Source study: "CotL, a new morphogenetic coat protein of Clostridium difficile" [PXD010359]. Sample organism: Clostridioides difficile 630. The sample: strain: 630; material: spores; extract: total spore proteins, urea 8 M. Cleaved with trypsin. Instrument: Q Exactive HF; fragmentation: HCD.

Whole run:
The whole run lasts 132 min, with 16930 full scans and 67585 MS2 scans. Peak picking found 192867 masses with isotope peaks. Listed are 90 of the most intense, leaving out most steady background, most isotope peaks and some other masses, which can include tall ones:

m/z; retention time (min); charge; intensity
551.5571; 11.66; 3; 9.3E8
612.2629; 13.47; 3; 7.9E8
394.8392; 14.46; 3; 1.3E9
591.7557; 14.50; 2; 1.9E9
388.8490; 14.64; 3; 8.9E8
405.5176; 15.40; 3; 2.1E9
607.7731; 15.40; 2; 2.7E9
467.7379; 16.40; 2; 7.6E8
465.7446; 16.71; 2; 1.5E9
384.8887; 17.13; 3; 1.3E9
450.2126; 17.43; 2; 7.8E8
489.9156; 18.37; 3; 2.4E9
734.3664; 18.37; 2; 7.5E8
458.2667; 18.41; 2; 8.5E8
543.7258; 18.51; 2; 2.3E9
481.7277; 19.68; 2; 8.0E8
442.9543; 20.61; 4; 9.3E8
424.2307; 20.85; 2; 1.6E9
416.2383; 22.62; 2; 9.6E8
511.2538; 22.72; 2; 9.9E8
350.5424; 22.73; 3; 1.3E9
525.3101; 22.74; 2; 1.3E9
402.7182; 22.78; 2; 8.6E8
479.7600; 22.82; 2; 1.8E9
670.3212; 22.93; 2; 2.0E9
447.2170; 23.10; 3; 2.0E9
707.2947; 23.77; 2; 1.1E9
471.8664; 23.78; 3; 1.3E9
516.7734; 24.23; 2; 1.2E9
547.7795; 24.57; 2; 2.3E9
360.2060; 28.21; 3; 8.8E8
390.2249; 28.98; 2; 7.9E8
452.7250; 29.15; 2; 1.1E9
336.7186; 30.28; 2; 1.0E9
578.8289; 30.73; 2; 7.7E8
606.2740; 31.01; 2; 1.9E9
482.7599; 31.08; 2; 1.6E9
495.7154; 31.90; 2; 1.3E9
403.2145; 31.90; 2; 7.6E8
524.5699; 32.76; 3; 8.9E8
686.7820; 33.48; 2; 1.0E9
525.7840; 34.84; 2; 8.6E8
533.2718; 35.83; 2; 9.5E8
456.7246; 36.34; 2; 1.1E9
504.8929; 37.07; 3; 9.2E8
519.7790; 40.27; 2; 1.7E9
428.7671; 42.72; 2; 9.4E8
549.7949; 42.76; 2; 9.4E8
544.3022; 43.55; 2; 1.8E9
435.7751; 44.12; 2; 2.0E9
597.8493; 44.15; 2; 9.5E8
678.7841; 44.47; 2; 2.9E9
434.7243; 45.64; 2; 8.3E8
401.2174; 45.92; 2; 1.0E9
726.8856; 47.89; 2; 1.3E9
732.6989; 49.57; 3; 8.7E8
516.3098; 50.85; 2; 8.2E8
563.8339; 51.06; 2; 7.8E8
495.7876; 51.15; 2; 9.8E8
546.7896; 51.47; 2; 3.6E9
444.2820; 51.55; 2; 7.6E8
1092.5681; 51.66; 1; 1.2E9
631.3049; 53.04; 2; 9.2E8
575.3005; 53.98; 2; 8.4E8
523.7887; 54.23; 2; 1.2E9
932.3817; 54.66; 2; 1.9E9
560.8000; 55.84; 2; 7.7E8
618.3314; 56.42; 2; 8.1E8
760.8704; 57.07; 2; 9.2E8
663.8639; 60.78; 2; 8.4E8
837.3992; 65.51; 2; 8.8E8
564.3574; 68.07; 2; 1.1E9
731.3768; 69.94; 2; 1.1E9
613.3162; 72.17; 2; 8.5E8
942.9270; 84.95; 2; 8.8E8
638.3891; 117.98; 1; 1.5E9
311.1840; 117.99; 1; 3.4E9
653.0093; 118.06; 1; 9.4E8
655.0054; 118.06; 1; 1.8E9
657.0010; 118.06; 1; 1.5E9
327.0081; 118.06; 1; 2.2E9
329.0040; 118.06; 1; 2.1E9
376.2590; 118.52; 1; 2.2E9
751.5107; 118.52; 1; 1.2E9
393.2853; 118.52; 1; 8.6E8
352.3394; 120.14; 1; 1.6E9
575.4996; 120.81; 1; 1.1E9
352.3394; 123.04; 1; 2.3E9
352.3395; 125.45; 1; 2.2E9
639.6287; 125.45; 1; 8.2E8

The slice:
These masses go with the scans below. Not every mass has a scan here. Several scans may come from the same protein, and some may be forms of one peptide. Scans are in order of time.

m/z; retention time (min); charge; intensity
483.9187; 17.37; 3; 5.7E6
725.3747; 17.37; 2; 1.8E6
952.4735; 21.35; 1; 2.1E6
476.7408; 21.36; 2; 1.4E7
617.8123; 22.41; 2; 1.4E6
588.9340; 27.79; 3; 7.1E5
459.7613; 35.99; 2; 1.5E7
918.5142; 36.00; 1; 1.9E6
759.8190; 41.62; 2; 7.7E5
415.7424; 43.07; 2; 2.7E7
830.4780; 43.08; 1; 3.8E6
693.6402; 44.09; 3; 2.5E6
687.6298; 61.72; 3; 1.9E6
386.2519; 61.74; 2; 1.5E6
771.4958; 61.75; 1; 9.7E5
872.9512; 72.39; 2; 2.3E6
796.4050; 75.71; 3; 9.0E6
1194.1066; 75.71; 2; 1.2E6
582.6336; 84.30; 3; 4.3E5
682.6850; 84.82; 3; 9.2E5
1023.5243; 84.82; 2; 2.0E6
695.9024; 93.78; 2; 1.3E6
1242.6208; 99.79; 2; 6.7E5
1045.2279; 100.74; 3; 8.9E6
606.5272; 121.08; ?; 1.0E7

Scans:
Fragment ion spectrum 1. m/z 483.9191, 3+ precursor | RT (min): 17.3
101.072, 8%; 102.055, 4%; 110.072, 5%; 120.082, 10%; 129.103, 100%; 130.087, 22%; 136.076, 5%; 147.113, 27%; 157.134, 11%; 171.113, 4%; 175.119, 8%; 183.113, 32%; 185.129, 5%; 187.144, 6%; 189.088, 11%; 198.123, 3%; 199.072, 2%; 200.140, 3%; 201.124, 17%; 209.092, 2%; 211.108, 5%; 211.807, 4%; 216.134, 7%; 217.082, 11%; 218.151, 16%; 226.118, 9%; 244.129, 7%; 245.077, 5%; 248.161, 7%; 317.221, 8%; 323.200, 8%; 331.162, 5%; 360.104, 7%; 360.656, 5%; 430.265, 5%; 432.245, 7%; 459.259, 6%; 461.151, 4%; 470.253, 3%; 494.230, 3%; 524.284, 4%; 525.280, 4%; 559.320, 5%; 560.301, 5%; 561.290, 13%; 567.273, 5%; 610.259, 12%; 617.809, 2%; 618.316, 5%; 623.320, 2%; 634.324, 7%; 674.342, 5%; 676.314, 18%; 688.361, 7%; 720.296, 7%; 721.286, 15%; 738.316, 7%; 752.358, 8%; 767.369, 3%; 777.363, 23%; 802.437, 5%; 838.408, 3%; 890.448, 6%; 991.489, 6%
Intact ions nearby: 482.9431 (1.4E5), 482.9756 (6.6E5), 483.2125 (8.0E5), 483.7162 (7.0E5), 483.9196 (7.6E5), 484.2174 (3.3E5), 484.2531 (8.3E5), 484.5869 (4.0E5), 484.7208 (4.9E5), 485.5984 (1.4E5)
Peaks accounted for: 147.113 (y1) | 218.151 (y2) | 317.221 (y3) | 432.245 (y4) | 561.290 (y5) | 676.314 (y6) | 777.363 (y7) | 890.448 (y8) | 991.489 (y9) | 617.809 (y11(2+)) | 216.134 (b2) | 331.162 (b3) | 459.259 (b4) | 560.301 (b5) | 567.273 (b10(2+)) | 129.103 (y1-H2O) | 130.087 (y1-NH3) | 200.140 (y2-H2O) | 201.124 (y2-NH3) | 198.123 (b2-H2O) | 360.104 (internal DED) | 461.151 (internal TDED) | 102.055 (immonium E)
Potential peptides: {"SKDKTLTDEDVAK": "99%"}

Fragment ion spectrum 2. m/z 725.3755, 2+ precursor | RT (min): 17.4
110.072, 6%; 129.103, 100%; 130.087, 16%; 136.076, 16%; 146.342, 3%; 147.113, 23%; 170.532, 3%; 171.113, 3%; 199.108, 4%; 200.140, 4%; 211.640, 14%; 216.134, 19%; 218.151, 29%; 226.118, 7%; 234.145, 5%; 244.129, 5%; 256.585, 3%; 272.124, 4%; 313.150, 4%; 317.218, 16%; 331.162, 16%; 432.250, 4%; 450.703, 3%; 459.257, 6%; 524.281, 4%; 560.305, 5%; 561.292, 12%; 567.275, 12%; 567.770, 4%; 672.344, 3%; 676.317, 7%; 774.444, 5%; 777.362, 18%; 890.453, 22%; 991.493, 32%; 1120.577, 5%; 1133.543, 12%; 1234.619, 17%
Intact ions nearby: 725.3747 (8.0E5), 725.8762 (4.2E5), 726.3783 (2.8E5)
The same neutral mass as scan 1, at another charge and at about the same time. Shared peaks include that scan's y2, y3, y4, y5, y6, y7, y8 and y9.
Peaks accounted for: 147.113 (y1) | 218.151 (y2) | 317.218 (y3) | 432.250 (y4) | 561.292 (y5) | 676.317 (y6) | 777.362 (y7) | 890.453 (y8) | 991.493 (y9) | 1234.619 (y11) | 216.134 (b2) | 331.162 (b3) | 459.257 (b4) | 560.305 (b5) | 774.444 (b7) | 1133.543 (b10) | 567.275 (b10(2+)) | 129.103 (y1-H2O) | 130.087 (y1-NH3) | 200.140 (y2-H2O) | 199.108 (b2-NH3) | 313.150 (b3-H2O) | 171.113 (internal VA) | 244.129 (internal KD)
Potential peptides: {"SKDKTLTDEDVAK": "99%"}

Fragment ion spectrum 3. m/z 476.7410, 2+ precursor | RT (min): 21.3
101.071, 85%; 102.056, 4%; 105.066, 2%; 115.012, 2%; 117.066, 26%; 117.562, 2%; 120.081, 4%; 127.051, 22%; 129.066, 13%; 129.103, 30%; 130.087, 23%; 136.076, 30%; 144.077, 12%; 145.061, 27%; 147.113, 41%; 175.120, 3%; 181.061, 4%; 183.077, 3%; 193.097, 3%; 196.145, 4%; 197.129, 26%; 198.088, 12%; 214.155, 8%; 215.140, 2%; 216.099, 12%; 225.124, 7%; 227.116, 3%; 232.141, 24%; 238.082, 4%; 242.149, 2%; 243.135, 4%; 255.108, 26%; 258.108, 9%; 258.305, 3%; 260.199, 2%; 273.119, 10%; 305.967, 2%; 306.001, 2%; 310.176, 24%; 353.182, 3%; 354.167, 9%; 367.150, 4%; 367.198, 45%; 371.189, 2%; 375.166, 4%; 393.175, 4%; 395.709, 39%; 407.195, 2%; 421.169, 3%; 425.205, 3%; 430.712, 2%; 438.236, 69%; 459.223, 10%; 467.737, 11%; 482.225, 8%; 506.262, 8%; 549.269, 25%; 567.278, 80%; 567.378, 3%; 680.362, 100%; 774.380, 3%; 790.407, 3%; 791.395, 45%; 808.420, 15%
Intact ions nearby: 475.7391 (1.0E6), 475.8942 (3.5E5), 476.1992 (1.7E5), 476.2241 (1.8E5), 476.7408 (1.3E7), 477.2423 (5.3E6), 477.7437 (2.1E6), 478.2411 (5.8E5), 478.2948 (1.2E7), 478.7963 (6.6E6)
Peaks accounted for: 147.113 (y1) | 310.176 (y2) | 367.198 (y3) | 438.236 (y4) | 567.278 (y5) | 680.362 (y6) | 808.420 (y7) | 145.061 (b2) | 273.119 (b3) | 129.103 (y1-H2O) | 130.087 (y1-NH3) | 549.269 (y5-H2O) | 790.407 (y7-H2O) | 791.395 (y7-NH3) | 395.709 (y7-H2O(2+)) | 127.051 (b2-H2O) | 255.108 (b3-H2O) | 117.066 (a2) | 467.737 (p-H2O(2+)) | 129.066 (internal AG) | 198.088 (internal SQ-H2O) | 214.155 (internal QI-CO) | 215.140 (internal IE-CO) | 216.099 (internal SQ) | 225.124 (internal IE-H2O) | 242.149 (internal QI) | 243.135 (internal IE) | 258.108 (internal EAG) | 101.071 (immonium Q) | 102.056 (immonium E) | 136.076 (immonium Y)
Potential peptides: {"GSQIEAGYK": "99%"}

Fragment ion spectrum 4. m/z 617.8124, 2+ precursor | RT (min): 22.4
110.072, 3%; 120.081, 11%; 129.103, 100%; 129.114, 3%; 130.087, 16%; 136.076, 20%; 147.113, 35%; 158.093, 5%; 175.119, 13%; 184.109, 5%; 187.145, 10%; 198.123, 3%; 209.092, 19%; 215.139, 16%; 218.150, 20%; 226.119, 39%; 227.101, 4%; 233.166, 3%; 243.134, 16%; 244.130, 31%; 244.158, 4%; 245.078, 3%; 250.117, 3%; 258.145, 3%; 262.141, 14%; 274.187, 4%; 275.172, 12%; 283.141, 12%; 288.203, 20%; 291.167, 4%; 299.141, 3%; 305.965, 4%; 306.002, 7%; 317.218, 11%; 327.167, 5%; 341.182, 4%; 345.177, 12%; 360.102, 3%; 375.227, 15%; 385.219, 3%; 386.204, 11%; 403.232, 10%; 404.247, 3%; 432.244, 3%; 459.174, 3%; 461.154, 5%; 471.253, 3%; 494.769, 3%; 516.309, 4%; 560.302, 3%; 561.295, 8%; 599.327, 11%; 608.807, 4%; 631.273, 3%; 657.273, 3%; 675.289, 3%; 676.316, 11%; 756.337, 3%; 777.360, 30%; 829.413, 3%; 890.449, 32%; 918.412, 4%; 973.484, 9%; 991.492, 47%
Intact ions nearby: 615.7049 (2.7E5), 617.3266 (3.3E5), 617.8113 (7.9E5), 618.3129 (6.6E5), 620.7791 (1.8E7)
Relative to scan 1, the neutral mass is about 215.13 Da lighter. Recurring here: that scan's y2, y3, y4, y5, y6, y7, y8 and y9. Shifted by that mass: that scan's b4 to 244.130 (b2 here), b5 to 345.177 (b3 here).
Peaks accounted for: 147.113 (y1) | 218.150 (y2) | 317.218 (y3) | 432.244 (y4) | 561.295 (y5) | 676.316 (y6) | 777.360 (y7) | 890.449 (y8) | 991.492 (y9) | 560.302 (y10(2+)) | 244.130 (b2) | 345.177 (b3) | 918.412 (b8) | 129.103 (y1-H2O) | 130.087 (y1-NH3) | 973.484 (y9-H2O) | 226.119 (b2-H2O) | 227.101 (b2-NH3) | 327.167 (b3-H2O) | 608.807 (p-H2O(2+)) | 187.145 (internal TL-CO) | 215.139 (internal TL) | 245.078 (internal DE) | 360.102 (internal DED) | 459.174 (internal DEDV) | 461.154 (internal TDED)
Potential peptides: {"DKTLTDEDVAK": "99%"}

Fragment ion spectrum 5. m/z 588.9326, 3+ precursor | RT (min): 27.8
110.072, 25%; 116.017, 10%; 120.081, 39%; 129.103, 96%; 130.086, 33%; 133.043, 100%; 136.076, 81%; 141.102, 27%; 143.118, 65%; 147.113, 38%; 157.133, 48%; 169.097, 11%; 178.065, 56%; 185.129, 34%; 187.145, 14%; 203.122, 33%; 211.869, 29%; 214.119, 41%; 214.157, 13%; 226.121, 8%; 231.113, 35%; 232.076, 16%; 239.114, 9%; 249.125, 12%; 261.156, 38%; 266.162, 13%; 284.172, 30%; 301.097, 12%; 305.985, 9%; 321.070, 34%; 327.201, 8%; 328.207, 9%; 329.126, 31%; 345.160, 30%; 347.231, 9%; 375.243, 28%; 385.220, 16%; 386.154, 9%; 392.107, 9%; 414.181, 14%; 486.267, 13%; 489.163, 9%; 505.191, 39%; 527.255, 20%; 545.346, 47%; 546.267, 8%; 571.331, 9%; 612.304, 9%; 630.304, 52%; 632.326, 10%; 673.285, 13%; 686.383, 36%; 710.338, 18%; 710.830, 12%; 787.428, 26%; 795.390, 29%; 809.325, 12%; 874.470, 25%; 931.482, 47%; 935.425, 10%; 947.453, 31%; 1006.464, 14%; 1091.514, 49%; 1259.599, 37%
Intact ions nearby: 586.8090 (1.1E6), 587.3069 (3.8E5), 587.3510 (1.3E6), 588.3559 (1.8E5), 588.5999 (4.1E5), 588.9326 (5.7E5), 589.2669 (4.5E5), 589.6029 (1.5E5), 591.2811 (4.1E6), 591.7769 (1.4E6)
Peaks accounted for: 147.113 (y1) | 284.172 (y2) | 385.220 (y3) | 486.267 (y4) | 686.383 (y6) | 787.428 (y7) | 874.470 (y8) | 931.482 (y9) | 1091.514 (y10) | 546.267 (y10(2+)) | 1259.599 (y12) | 630.304 (y12(2+)) | 185.129 (b2) | 345.160 (b3) | 505.191 (b4) | 673.285 (b6) | 129.103 (y1-H2O) | 130.086 (y1-NH3) | 266.162 (y2-H2O) | 157.133 (a2) | 329.126 (internal C[Carbamidomethyl]PA) | 392.107 (internal AC[Carbamidomethyl]C[Carbamidomethyl]) | 489.163 (internal AC[Carbamidomethyl]C[Carbamidomethyl]P) | 110.072 (immonium H) | 133.043 (immonium C(cam))
Potential peptides: {"IAC[Carbamidomethyl]C[Carbamidomethyl]PAC[Carbamidomethyl]GSTSLTTHK with an M+1 precursor": "99%"}

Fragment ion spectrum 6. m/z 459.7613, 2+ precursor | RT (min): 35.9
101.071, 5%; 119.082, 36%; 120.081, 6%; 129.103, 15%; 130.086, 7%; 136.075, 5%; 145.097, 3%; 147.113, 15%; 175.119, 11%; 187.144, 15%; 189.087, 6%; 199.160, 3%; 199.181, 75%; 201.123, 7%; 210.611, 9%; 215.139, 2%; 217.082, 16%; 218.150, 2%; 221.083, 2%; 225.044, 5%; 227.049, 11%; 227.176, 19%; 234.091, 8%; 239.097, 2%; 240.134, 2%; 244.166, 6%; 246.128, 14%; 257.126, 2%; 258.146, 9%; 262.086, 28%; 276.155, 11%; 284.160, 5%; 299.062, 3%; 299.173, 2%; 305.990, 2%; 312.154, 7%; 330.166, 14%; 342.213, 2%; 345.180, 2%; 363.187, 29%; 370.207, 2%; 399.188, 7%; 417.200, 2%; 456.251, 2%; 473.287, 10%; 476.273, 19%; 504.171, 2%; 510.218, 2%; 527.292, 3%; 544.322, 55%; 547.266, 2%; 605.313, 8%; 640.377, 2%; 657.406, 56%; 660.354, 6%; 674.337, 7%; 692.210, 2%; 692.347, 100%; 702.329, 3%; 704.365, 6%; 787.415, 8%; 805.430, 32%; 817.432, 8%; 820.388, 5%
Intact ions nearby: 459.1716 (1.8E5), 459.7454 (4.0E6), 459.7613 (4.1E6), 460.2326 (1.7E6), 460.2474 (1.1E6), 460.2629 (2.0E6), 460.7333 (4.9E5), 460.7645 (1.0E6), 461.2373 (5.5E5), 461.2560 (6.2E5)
Peaks accounted for: 147.113 (y1) | 276.155 (y2) | 363.187 (y3) | 476.273 (y4) | 605.313 (y5) | 692.347 (y6) | 805.430 (y7) | 227.176 (b2) | 129.103 (y1-H2O) | 130.086 (y1-NH3) | 258.146 (y2-H2O) | 345.180 (y3-H2O) | 674.337 (y6-H2O) | 787.415 (y7-H2O) | 199.181 (a2) | 189.087 (internal SE-CO) | 201.123 (internal LS) | 217.082 (internal SE) | 312.154 (internal LSE-H2O) | 330.166 (internal LSE) | 417.200 (internal SELS)
Potential peptides: {"ILSELSEK": "99%"}
Probable second peptide in the scan: TC[Carbamidomethyl]IANALR, 2+, precursor 459.74. Ions: 175.119 (y1) | 262.086 (b2) | 473.287 (y4) | 544.322 (y5) | 657.406 (y6) | 817.432 (y7)

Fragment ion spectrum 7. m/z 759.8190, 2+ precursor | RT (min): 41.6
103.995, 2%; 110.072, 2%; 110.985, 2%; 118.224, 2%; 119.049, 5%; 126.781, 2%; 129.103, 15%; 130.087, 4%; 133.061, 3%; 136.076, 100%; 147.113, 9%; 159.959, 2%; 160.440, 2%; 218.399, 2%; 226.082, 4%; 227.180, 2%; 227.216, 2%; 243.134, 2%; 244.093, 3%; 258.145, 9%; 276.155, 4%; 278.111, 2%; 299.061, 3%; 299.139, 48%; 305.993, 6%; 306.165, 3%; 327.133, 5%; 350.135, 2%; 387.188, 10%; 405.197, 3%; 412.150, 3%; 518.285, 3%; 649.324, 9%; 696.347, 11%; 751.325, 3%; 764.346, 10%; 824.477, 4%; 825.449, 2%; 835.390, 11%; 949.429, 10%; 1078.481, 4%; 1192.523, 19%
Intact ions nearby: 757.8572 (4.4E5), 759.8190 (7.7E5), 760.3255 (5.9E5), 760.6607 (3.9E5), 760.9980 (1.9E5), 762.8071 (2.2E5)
Peaks accounted for: 147.113 (y1) | 276.155 (y2) | 405.197 (y3) | 518.285 (y4) | 649.324 (y5) | 764.346 (y6) | 835.390 (y7) | 949.429 (y8) | 1078.481 (y9) | 1192.523 (y10) | 327.133 (b2) | 129.103 (y1-H2O) | 130.087 (y1-NH3) | 258.145 (y2-H2O) | 387.188 (y3-H2O) | 299.139 (a2) | 751.325 (p-NH3(2+)) | 226.082 (internal NE-H2O) | 243.134 (internal LE) | 244.093 (internal NE) | 136.076 (immonium Y)
Potential peptides: {"YYNENADMLEEK": "90%"}

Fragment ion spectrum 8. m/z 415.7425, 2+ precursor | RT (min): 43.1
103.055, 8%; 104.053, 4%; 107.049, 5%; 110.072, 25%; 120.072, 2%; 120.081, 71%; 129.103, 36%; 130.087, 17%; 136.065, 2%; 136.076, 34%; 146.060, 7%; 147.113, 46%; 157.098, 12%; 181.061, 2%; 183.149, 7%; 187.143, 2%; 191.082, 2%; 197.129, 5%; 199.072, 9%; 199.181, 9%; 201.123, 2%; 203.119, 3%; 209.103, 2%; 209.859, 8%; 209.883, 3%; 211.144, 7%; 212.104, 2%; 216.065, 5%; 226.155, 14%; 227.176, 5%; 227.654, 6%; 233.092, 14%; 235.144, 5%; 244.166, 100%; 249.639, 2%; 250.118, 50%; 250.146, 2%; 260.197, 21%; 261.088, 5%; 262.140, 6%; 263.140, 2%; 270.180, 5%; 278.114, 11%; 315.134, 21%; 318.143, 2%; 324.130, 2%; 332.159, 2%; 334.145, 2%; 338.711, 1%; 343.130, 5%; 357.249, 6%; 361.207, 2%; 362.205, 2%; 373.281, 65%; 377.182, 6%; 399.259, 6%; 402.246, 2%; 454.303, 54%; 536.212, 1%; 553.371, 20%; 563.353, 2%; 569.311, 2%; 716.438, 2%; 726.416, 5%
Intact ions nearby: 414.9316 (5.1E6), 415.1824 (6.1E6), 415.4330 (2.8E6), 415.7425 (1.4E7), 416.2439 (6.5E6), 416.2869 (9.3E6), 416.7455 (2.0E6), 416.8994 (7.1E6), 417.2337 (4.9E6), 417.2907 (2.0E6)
Peaks accounted for: 147.113 (y1) | 244.166 (y2) | 357.249 (y3) | 454.303 (y4) | 227.654 (y4(2+)) | 553.371 (y5) | 716.438 (y6) | 278.114 (b2) | 377.182 (b3) | 129.103 (y1-H2O) | 130.087 (y1-NH3) | 226.155 (y2-H2O) | 261.088 (b2-NH3) | 569.311 (b5-H2O) | 250.118 (a2) | 183.149 (internal PL-CO) | 197.129 (internal VP) | 211.144 (internal PL) | 235.144 (internal YV-CO) | 263.140 (internal YV) | 136.076 (immonium Y)
Potential peptides: {"NYVPLPK": "99%"}

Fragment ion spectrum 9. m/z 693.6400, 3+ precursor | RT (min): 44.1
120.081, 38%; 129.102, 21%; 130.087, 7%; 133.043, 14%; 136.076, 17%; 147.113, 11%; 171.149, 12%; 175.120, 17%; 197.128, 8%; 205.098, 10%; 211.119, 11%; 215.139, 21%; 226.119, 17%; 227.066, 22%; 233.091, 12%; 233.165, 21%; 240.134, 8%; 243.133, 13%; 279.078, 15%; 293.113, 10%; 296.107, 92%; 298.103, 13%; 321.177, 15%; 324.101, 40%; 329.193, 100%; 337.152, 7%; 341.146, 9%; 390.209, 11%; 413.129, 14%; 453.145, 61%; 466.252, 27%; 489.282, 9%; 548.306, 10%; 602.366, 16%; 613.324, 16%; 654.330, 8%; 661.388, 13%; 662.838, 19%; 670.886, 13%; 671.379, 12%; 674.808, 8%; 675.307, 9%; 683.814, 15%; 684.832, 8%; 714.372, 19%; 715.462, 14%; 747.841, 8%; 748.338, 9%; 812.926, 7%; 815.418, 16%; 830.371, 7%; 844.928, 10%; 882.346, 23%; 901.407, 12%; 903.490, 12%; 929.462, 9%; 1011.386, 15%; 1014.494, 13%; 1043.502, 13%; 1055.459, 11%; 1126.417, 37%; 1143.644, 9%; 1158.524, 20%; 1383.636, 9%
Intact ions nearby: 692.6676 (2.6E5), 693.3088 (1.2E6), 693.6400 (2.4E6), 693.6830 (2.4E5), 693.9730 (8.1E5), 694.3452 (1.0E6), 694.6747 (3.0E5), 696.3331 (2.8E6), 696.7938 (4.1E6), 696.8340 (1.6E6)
Peaks accounted for: 175.120 (y1) | 329.193 (y3) | 466.252 (y4) | 613.324 (y5) | 714.372 (y6) | 815.418 (y7) | 929.462 (y8) | 1043.502 (y9) | 1158.524 (y10) | 1383.636 (y12) | 324.101 (b2) | 453.145 (b3) | 683.814 (y12-NH3(2+)) | 747.841 (y13-H2O(2+)) | 748.338 (y13-NH3(2+)) | 133.043 (a1) | 296.107 (a2) | 215.139 (internal EI-CO) | 226.119 (internal PQ) | 243.133 (internal EI) | 293.113 (internal YE) | 341.146 (internal PQD) | 120.081 (immonium F) | 136.076 (immonium Y)
Potential peptides: {"C[Carbamidomethyl]YEIEPQDNNTTFHPGR with an M+1 precursor": "99%"}

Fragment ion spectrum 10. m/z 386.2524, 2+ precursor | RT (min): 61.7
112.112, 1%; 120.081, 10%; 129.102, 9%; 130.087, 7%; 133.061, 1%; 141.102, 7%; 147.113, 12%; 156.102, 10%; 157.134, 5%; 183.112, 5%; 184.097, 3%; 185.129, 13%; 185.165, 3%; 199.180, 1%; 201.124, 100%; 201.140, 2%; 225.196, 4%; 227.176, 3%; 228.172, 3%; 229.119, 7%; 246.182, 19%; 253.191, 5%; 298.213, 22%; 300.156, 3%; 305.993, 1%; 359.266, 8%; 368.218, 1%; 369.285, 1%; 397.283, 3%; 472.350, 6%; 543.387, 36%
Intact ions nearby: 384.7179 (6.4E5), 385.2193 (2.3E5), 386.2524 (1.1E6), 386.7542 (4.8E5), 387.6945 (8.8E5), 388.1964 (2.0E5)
Peaks accounted for: 147.113 (y1) | 246.182 (y2) | 359.266 (y3) | 472.350 (y4) | 543.387 (y5) | 229.119 (b2) | 300.156 (b3) | 129.102 (y1-H2O) | 130.087 (y1-NH3) | 228.172 (y2-H2O) | 201.124 (a2) | 157.134 (internal IA-CO) | 185.129 (internal IA) | 199.180 (internal LI-CO) | 227.176 (internal LI) | 298.213 (internal IAL) | 397.283 (internal ALIV)
Potential peptides: {"DIALIVK": "98%"}

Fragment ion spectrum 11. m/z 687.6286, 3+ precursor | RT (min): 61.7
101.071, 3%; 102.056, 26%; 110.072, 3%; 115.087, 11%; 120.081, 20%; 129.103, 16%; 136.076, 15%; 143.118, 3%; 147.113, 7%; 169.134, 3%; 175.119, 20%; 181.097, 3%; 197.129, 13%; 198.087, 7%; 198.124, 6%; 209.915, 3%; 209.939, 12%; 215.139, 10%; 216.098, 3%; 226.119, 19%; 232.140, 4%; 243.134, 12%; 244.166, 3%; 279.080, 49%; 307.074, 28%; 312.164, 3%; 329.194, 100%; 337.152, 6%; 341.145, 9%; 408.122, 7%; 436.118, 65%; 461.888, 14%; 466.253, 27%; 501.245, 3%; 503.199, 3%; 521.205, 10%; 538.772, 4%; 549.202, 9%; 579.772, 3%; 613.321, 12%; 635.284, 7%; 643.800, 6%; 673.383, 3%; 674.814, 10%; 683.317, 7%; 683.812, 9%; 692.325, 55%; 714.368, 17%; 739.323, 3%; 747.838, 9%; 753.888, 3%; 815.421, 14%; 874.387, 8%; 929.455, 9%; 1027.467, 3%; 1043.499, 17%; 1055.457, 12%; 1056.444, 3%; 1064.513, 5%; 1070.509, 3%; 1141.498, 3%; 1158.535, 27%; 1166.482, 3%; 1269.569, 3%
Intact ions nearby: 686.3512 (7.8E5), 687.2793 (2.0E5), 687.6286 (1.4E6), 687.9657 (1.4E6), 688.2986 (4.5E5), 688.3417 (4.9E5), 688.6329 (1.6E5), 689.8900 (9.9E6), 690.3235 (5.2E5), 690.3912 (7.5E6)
Peaks accounted for: 175.119 (y1) | 232.140 (y2) | 329.194 (y3) | 466.253 (y4) | 613.321 (y5) | 714.368 (y6) | 815.421 (y7) | 929.455 (y8) | 1043.499 (y9) | 1158.535 (y10) | 579.772 (y10(2+)) | 643.800 (y11(2+)) | 692.325 (y12(2+)) | 307.074 (b2) | 436.118 (b3) | 549.202 (b4) | 312.164 (y3-NH3) | 1141.498 (y10-NH3) | 1269.569 (y11-NH3) | 635.284 (y11-NH3(2+)) | 683.317 (y12-H2O(2+)) | 683.812 (y12-NH3(2+)) | 747.838 (y13-H2O(2+)) | 279.080 (a2) | 408.122 (a3) | 521.205 (a4) | 198.087 (internal NT-H2O) | 198.124 (internal PQ-CO) | 215.139 (internal EI-CO) | 216.098 (internal NT) | 226.119 (internal PQ) | 243.134 (internal EI) | 341.145 (internal PQD) | 101.071 (immonium Q) | 102.056 (immonium E) | 110.072 (immonium H) | 120.081 (immonium F) | 136.076 (immonium Y)
Potential peptides: {"C[Pyro-carbamidomethyl]YEIEPQDNNTTFHPGR": "75%"}

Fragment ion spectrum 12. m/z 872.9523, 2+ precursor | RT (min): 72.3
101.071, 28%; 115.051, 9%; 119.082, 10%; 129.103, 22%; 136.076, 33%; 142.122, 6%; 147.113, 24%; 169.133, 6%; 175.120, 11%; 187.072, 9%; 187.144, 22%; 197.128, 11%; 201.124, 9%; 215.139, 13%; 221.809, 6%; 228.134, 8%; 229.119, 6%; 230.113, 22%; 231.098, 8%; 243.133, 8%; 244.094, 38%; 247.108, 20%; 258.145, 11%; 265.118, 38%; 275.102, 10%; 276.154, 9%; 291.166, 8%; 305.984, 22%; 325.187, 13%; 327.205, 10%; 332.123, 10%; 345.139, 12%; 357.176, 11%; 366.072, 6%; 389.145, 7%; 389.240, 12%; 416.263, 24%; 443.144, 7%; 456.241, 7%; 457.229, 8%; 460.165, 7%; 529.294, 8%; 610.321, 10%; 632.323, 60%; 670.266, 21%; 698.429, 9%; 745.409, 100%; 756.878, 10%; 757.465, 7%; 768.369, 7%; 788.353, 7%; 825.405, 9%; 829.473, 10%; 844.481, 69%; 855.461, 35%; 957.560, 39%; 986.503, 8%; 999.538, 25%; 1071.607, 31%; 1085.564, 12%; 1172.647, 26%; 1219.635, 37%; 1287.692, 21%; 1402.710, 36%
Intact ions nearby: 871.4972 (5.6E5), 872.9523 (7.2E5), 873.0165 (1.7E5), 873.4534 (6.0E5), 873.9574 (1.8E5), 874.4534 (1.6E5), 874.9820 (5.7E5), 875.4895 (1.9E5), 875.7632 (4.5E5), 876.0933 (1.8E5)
Peaks accounted for: 147.113 (y1) | 276.154 (y2) | 389.240 (y3) | 632.323 (y5) | 745.409 (y6) | 844.481 (y7) | 957.560 (y8) | 1071.607 (y9) | 1172.647 (y10) | 1287.692 (y11) | 1402.710 (y12) | 215.139 (b2) | 788.353 (b7) | 129.103 (y1-H2O) | 258.145 (y2-H2O) | 756.878 (y13-H2O(2+)) | 197.128 (b2-H2O) | 325.187 (b3-H2O) | 187.144 (a2) | 228.134 (internal NL) | 230.113 (internal TQ) | 243.133 (internal EL) | 244.094 (internal QD) | 327.205 (internal NLV) | 345.139 (internal TQD) | 357.176 (internal INE) | 460.165 (internal TQDD) | 101.071 (immonium Q)
Potential peptides: {"ITQDDTNLVINELEK": "99%"}

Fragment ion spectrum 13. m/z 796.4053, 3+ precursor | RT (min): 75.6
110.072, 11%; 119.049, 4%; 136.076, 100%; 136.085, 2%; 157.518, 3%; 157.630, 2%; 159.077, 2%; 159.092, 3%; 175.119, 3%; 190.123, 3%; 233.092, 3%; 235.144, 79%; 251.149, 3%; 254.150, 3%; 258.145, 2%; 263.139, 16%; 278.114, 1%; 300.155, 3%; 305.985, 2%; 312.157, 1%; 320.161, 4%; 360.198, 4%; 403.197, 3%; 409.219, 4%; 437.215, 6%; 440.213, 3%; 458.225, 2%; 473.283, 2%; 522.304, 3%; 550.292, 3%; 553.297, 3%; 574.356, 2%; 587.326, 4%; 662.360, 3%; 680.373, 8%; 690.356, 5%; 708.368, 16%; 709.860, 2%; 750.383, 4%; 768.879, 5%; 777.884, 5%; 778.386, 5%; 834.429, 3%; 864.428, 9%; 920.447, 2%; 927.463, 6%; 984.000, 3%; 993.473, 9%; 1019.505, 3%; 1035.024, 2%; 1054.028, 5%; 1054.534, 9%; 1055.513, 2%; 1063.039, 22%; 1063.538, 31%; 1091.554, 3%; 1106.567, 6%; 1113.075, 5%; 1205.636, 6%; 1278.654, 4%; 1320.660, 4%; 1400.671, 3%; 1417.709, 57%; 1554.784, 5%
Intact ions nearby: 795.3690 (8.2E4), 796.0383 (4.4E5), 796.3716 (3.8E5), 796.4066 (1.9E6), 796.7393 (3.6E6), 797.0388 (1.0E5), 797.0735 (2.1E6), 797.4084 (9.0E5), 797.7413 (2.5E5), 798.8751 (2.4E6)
Peaks accounted for: 175.119 (y1) | 360.198 (y3) | 473.283 (y4) | 587.326 (y5) | 750.383 (y6) | 864.428 (y7) | 993.473 (y8) | 1106.567 (y9) | 1205.636 (y10) | 1320.660 (y11) | 1417.709 (y12) | 1554.784 (y13) | 777.884 (y13(2+)) | 834.429 (y14(2+)) | 927.463 (y16(2+)) | 984.000 (y17(2+)) | 1063.039 (y19(2+)) | 263.139 (b2) | 320.161 (b3) | 1400.671 (y12-NH3) | 768.879 (y13-H2O(2+)) | 1054.028 (y19-H2O(2+)) | 1054.534 (y19-NH3(2+)) | 403.197 (b4-H2O) | 235.144 (a2) | 159.077 (internal GT) | 251.149 (internal LH) | 258.145 (internal VGT) | 278.114 (internal NY) | 300.155 (internal LGE) | 312.157 (internal PDV) | 437.215 (internal GELH) | 110.072 (immonium H) | 136.076 (immonium Y) | 778.386 (y13(2+) M+1) | 1063.538 (y19(2+) M+1)
Potential peptides: {"YVGTLGELHPDVIENYNLGQR": "99%"}

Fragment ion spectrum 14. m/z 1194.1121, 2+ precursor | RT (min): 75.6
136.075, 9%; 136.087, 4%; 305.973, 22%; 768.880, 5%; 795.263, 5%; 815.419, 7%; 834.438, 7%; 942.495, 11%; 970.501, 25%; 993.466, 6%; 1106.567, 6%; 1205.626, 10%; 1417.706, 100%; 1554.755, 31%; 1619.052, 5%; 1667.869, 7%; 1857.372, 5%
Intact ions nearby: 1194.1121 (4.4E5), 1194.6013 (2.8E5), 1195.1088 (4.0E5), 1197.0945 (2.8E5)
Same neutral mass as scan 13, in a different charge state and at about the same time. The peaks in common include that scan's y8, y9, y10, y12, y13 and y14(2+).
Peaks accounted for: 993.466 (y8) | 1106.567 (y9) | 1205.626 (y10) | 1417.706 (y12) | 1554.755 (y13) | 1667.869 (y14) | 834.438 (y14(2+)) | 970.501 (b9) | 768.880 (y13-H2O(2+)) | 815.419 (b8-H2O) | 136.075 (immonium Y)
Potential peptides: {"YVGTLGELHPDVIENYNLGQR": "90%"}

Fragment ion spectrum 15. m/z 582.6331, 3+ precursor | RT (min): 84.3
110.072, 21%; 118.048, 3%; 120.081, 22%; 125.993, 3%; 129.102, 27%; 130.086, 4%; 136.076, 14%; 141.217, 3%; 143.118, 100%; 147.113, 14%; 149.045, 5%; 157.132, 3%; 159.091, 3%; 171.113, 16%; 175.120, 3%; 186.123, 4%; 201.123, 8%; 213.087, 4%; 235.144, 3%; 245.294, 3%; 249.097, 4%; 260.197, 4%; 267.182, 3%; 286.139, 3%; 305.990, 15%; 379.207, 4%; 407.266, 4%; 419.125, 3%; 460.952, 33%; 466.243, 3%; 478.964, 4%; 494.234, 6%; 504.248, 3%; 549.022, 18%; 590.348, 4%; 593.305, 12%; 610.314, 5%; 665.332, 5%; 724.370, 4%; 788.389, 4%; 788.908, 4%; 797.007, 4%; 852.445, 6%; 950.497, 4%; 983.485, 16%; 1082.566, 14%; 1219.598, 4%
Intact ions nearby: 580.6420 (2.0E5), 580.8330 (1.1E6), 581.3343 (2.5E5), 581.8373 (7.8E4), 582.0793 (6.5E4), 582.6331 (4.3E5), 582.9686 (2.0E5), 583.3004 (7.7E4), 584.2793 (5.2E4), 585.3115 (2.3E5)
Peaks accounted for: 147.113 (y1) | 260.197 (y2) | 407.266 (y3) | 852.445 (y7) | 983.485 (y8) | 1082.566 (y9) | 1219.598 (y10) | 610.314 (y10(2+)) | 788.389 (y13(2+)) | 171.113 (b2) | 286.139 (b3) | 129.102 (y1-H2O) | 130.086 (y1-NH3) | 665.332 (y11-H2O(2+)) | 143.118 (a2) | 379.207 (internal LQH) | 494.234 (internal DLQH) | 110.072 (immonium H) | 120.081 (immonium F)
Potential peptides: {"GIDLQHVMQETSFIK": "99%"}

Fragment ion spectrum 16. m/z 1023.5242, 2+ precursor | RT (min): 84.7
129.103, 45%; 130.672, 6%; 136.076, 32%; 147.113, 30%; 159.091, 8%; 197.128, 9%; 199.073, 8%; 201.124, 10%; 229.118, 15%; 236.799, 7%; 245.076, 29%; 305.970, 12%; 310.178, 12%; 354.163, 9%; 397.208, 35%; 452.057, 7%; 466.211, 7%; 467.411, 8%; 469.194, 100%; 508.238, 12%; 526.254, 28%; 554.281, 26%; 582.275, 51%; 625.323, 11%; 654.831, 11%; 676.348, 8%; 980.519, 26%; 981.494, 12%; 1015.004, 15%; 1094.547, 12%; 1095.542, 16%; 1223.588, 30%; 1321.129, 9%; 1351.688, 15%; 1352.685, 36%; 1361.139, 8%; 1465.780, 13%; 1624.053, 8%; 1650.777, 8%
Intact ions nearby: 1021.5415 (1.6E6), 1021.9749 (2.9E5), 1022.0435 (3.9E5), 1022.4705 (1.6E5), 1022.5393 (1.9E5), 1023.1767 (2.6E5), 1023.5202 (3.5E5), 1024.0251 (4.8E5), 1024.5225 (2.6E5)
Peaks accounted for: 147.113 (y1) | 310.178 (y2) | 397.208 (y3) | 526.254 (y4) | 625.323 (y5) | 980.519 (y9) | 1094.547 (y10) | 1223.588 (y11) | 1351.688 (y12) | 676.348 (y12(2+)) | 354.163 (b3) | 469.194 (b4) | 582.275 (b5) | 654.831 (b12(2+)) | 129.103 (y1-H2O) | 508.238 (y4-H2O) | 197.128 (a2) | 554.281 (a5) | 1015.004 (p-NH3(2+)) | 201.124 (internal DI-CO) | 229.118 (internal DI) | 245.076 (internal ED) | 136.076 (immonium Y) | 1095.542 (y10 M+1)
Potential peptides: {"[Gln->pyro-Glu]-QIEDIIKENGQGLVESYK": "99%"}

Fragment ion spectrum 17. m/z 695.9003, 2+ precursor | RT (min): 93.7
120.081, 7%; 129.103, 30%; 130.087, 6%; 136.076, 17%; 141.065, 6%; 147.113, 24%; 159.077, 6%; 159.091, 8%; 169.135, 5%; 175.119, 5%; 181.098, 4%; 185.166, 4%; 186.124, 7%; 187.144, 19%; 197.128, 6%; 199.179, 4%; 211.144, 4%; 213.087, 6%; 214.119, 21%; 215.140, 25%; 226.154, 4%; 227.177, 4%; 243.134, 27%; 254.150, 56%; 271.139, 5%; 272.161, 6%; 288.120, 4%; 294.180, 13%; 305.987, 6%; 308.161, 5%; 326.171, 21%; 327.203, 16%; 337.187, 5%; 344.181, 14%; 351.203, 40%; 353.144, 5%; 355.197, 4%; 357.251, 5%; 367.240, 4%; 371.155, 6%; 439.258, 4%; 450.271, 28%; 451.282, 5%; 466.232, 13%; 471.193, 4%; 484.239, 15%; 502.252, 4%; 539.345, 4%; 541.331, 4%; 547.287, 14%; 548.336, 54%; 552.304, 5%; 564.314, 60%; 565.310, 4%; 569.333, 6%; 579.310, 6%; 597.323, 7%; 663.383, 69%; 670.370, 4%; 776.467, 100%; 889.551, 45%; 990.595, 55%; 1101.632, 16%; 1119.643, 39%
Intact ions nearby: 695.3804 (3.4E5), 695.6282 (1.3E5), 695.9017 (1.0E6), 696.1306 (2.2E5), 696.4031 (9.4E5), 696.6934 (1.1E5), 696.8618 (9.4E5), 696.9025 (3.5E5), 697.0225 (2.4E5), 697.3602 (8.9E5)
Peaks accounted for: 147.113 (y1) | 294.180 (y2) | 351.203 (y3) | 450.271 (y4) | 564.314 (y5) | 663.383 (y6) | 776.467 (y7) | 889.551 (y8) | 990.595 (y9) | 1119.643 (y10) | 159.077 (b2) | 272.161 (b3) | 502.252 (b5) | 129.103 (y1-H2O) | 130.087 (y1-NH3) | 547.287 (y5-NH3) | 1101.632 (y10-H2O) | 141.065 (b2-H2O) | 254.150 (b3-H2O) | 484.239 (b5-H2O) | 597.323 (b6-H2O) | 186.124 (internal VN-CO) | 187.144 (internal TI-CO) | 197.128 (internal TI-H2O) | 199.179 (internal IL-CO) | 214.119 (internal VN) | 215.140 (internal TI) | 227.177 (internal IL) | 243.134 (internal IE) | 271.139 (internal NVG) | 326.171 (internal TIE-H2O) | 327.203 (internal LVN) | 344.181 (internal TIE) | 120.081 (immonium F)
Potential peptides: {"GTIETILVNVGFK": "99%"}

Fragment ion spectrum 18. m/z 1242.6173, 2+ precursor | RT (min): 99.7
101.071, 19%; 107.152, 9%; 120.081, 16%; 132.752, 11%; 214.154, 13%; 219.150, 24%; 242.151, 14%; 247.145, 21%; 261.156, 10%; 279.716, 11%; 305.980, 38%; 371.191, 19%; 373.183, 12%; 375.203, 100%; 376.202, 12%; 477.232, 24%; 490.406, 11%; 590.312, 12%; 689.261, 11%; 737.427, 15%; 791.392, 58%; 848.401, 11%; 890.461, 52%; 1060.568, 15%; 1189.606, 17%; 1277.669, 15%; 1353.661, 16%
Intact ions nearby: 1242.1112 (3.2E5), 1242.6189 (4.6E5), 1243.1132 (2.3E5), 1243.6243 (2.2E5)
Peaks accounted for: -
Potential peptides: unassigned

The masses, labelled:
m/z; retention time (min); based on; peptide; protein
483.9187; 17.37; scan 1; SKDKTLTDEDVAK; pheT
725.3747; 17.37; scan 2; SKDKTLTDEDVAK; pheT
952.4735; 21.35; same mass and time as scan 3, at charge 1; GSQIEAGYK; pheT
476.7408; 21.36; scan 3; GSQIEAGYK; pheT
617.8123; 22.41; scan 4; DKTLTDEDVAK; pheT
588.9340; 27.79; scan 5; IAC[Carbamidomethyl]C[Carbamidomethyl]PAC[Carbamidomethyl]GSTSLTTHK with an M+1 precursor; Phage protein (Q183Z2)
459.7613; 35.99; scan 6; ILSELSEK; pheT
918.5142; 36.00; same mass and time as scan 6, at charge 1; ILSELSEK; pheT
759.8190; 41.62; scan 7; YYNENADMLEEK; Phage protein (Q183Z2)
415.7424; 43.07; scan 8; NYVPLPK; pheT
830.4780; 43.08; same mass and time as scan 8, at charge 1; NYVPLPK; pheT
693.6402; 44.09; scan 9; C[Carbamidomethyl]YEIEPQDNNTTFHPGR with an M+1 precursor; pheT
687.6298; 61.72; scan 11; C[Pyro-carbamidomethyl]YEIEPQDNNTTFHPGR (uncertain); pheT, if the peptide is right
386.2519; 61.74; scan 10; DIALIVK; pheT
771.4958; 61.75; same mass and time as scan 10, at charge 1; DIALIVK; pheT
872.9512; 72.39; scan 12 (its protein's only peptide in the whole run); ITQDDTNLVINELEK; Aldo/keto reductase putative ferredoxin (Q189A3) (rests on one peptide)
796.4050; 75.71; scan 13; YVGTLGELHPDVIENYNLGQR; pheT
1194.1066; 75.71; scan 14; YVGTLGELHPDVIENYNLGQR; pheT
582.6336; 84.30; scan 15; GIDLQHVMQETSFIK; Phage protein (Q183Z2)
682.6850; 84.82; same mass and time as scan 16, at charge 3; [Gln->pyro-Glu]-QIEDIIKENGQGLVESYK; pheT
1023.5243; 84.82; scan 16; [Gln->pyro-Glu]-QIEDIIKENGQGLVESYK; pheT
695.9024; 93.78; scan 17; GTIETILVNVGFK; pheT
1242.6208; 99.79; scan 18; unlabelled; -
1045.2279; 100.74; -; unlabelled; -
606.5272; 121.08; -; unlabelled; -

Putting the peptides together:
- Scans 1, 2, 3, 4, 6, 8, 9, 10, 13, 14, 16 and 17: 10 peptides of Phenylalanine--tRNA ligase beta subunit (pheT, Q189P6). These scans cover residues 618-647, 657-677, 697-703, 710-716, 723-740, 747-755, 765-777 and 782-789 of its 797 residues. Scan 11 may belong here too.
- Scans 5, 7 and 15: 3 peptides of Phage protein (CD630_09580, Q183Z2). These scans cover residues 51-65, 94-105 and 128-143 of its 189 residues.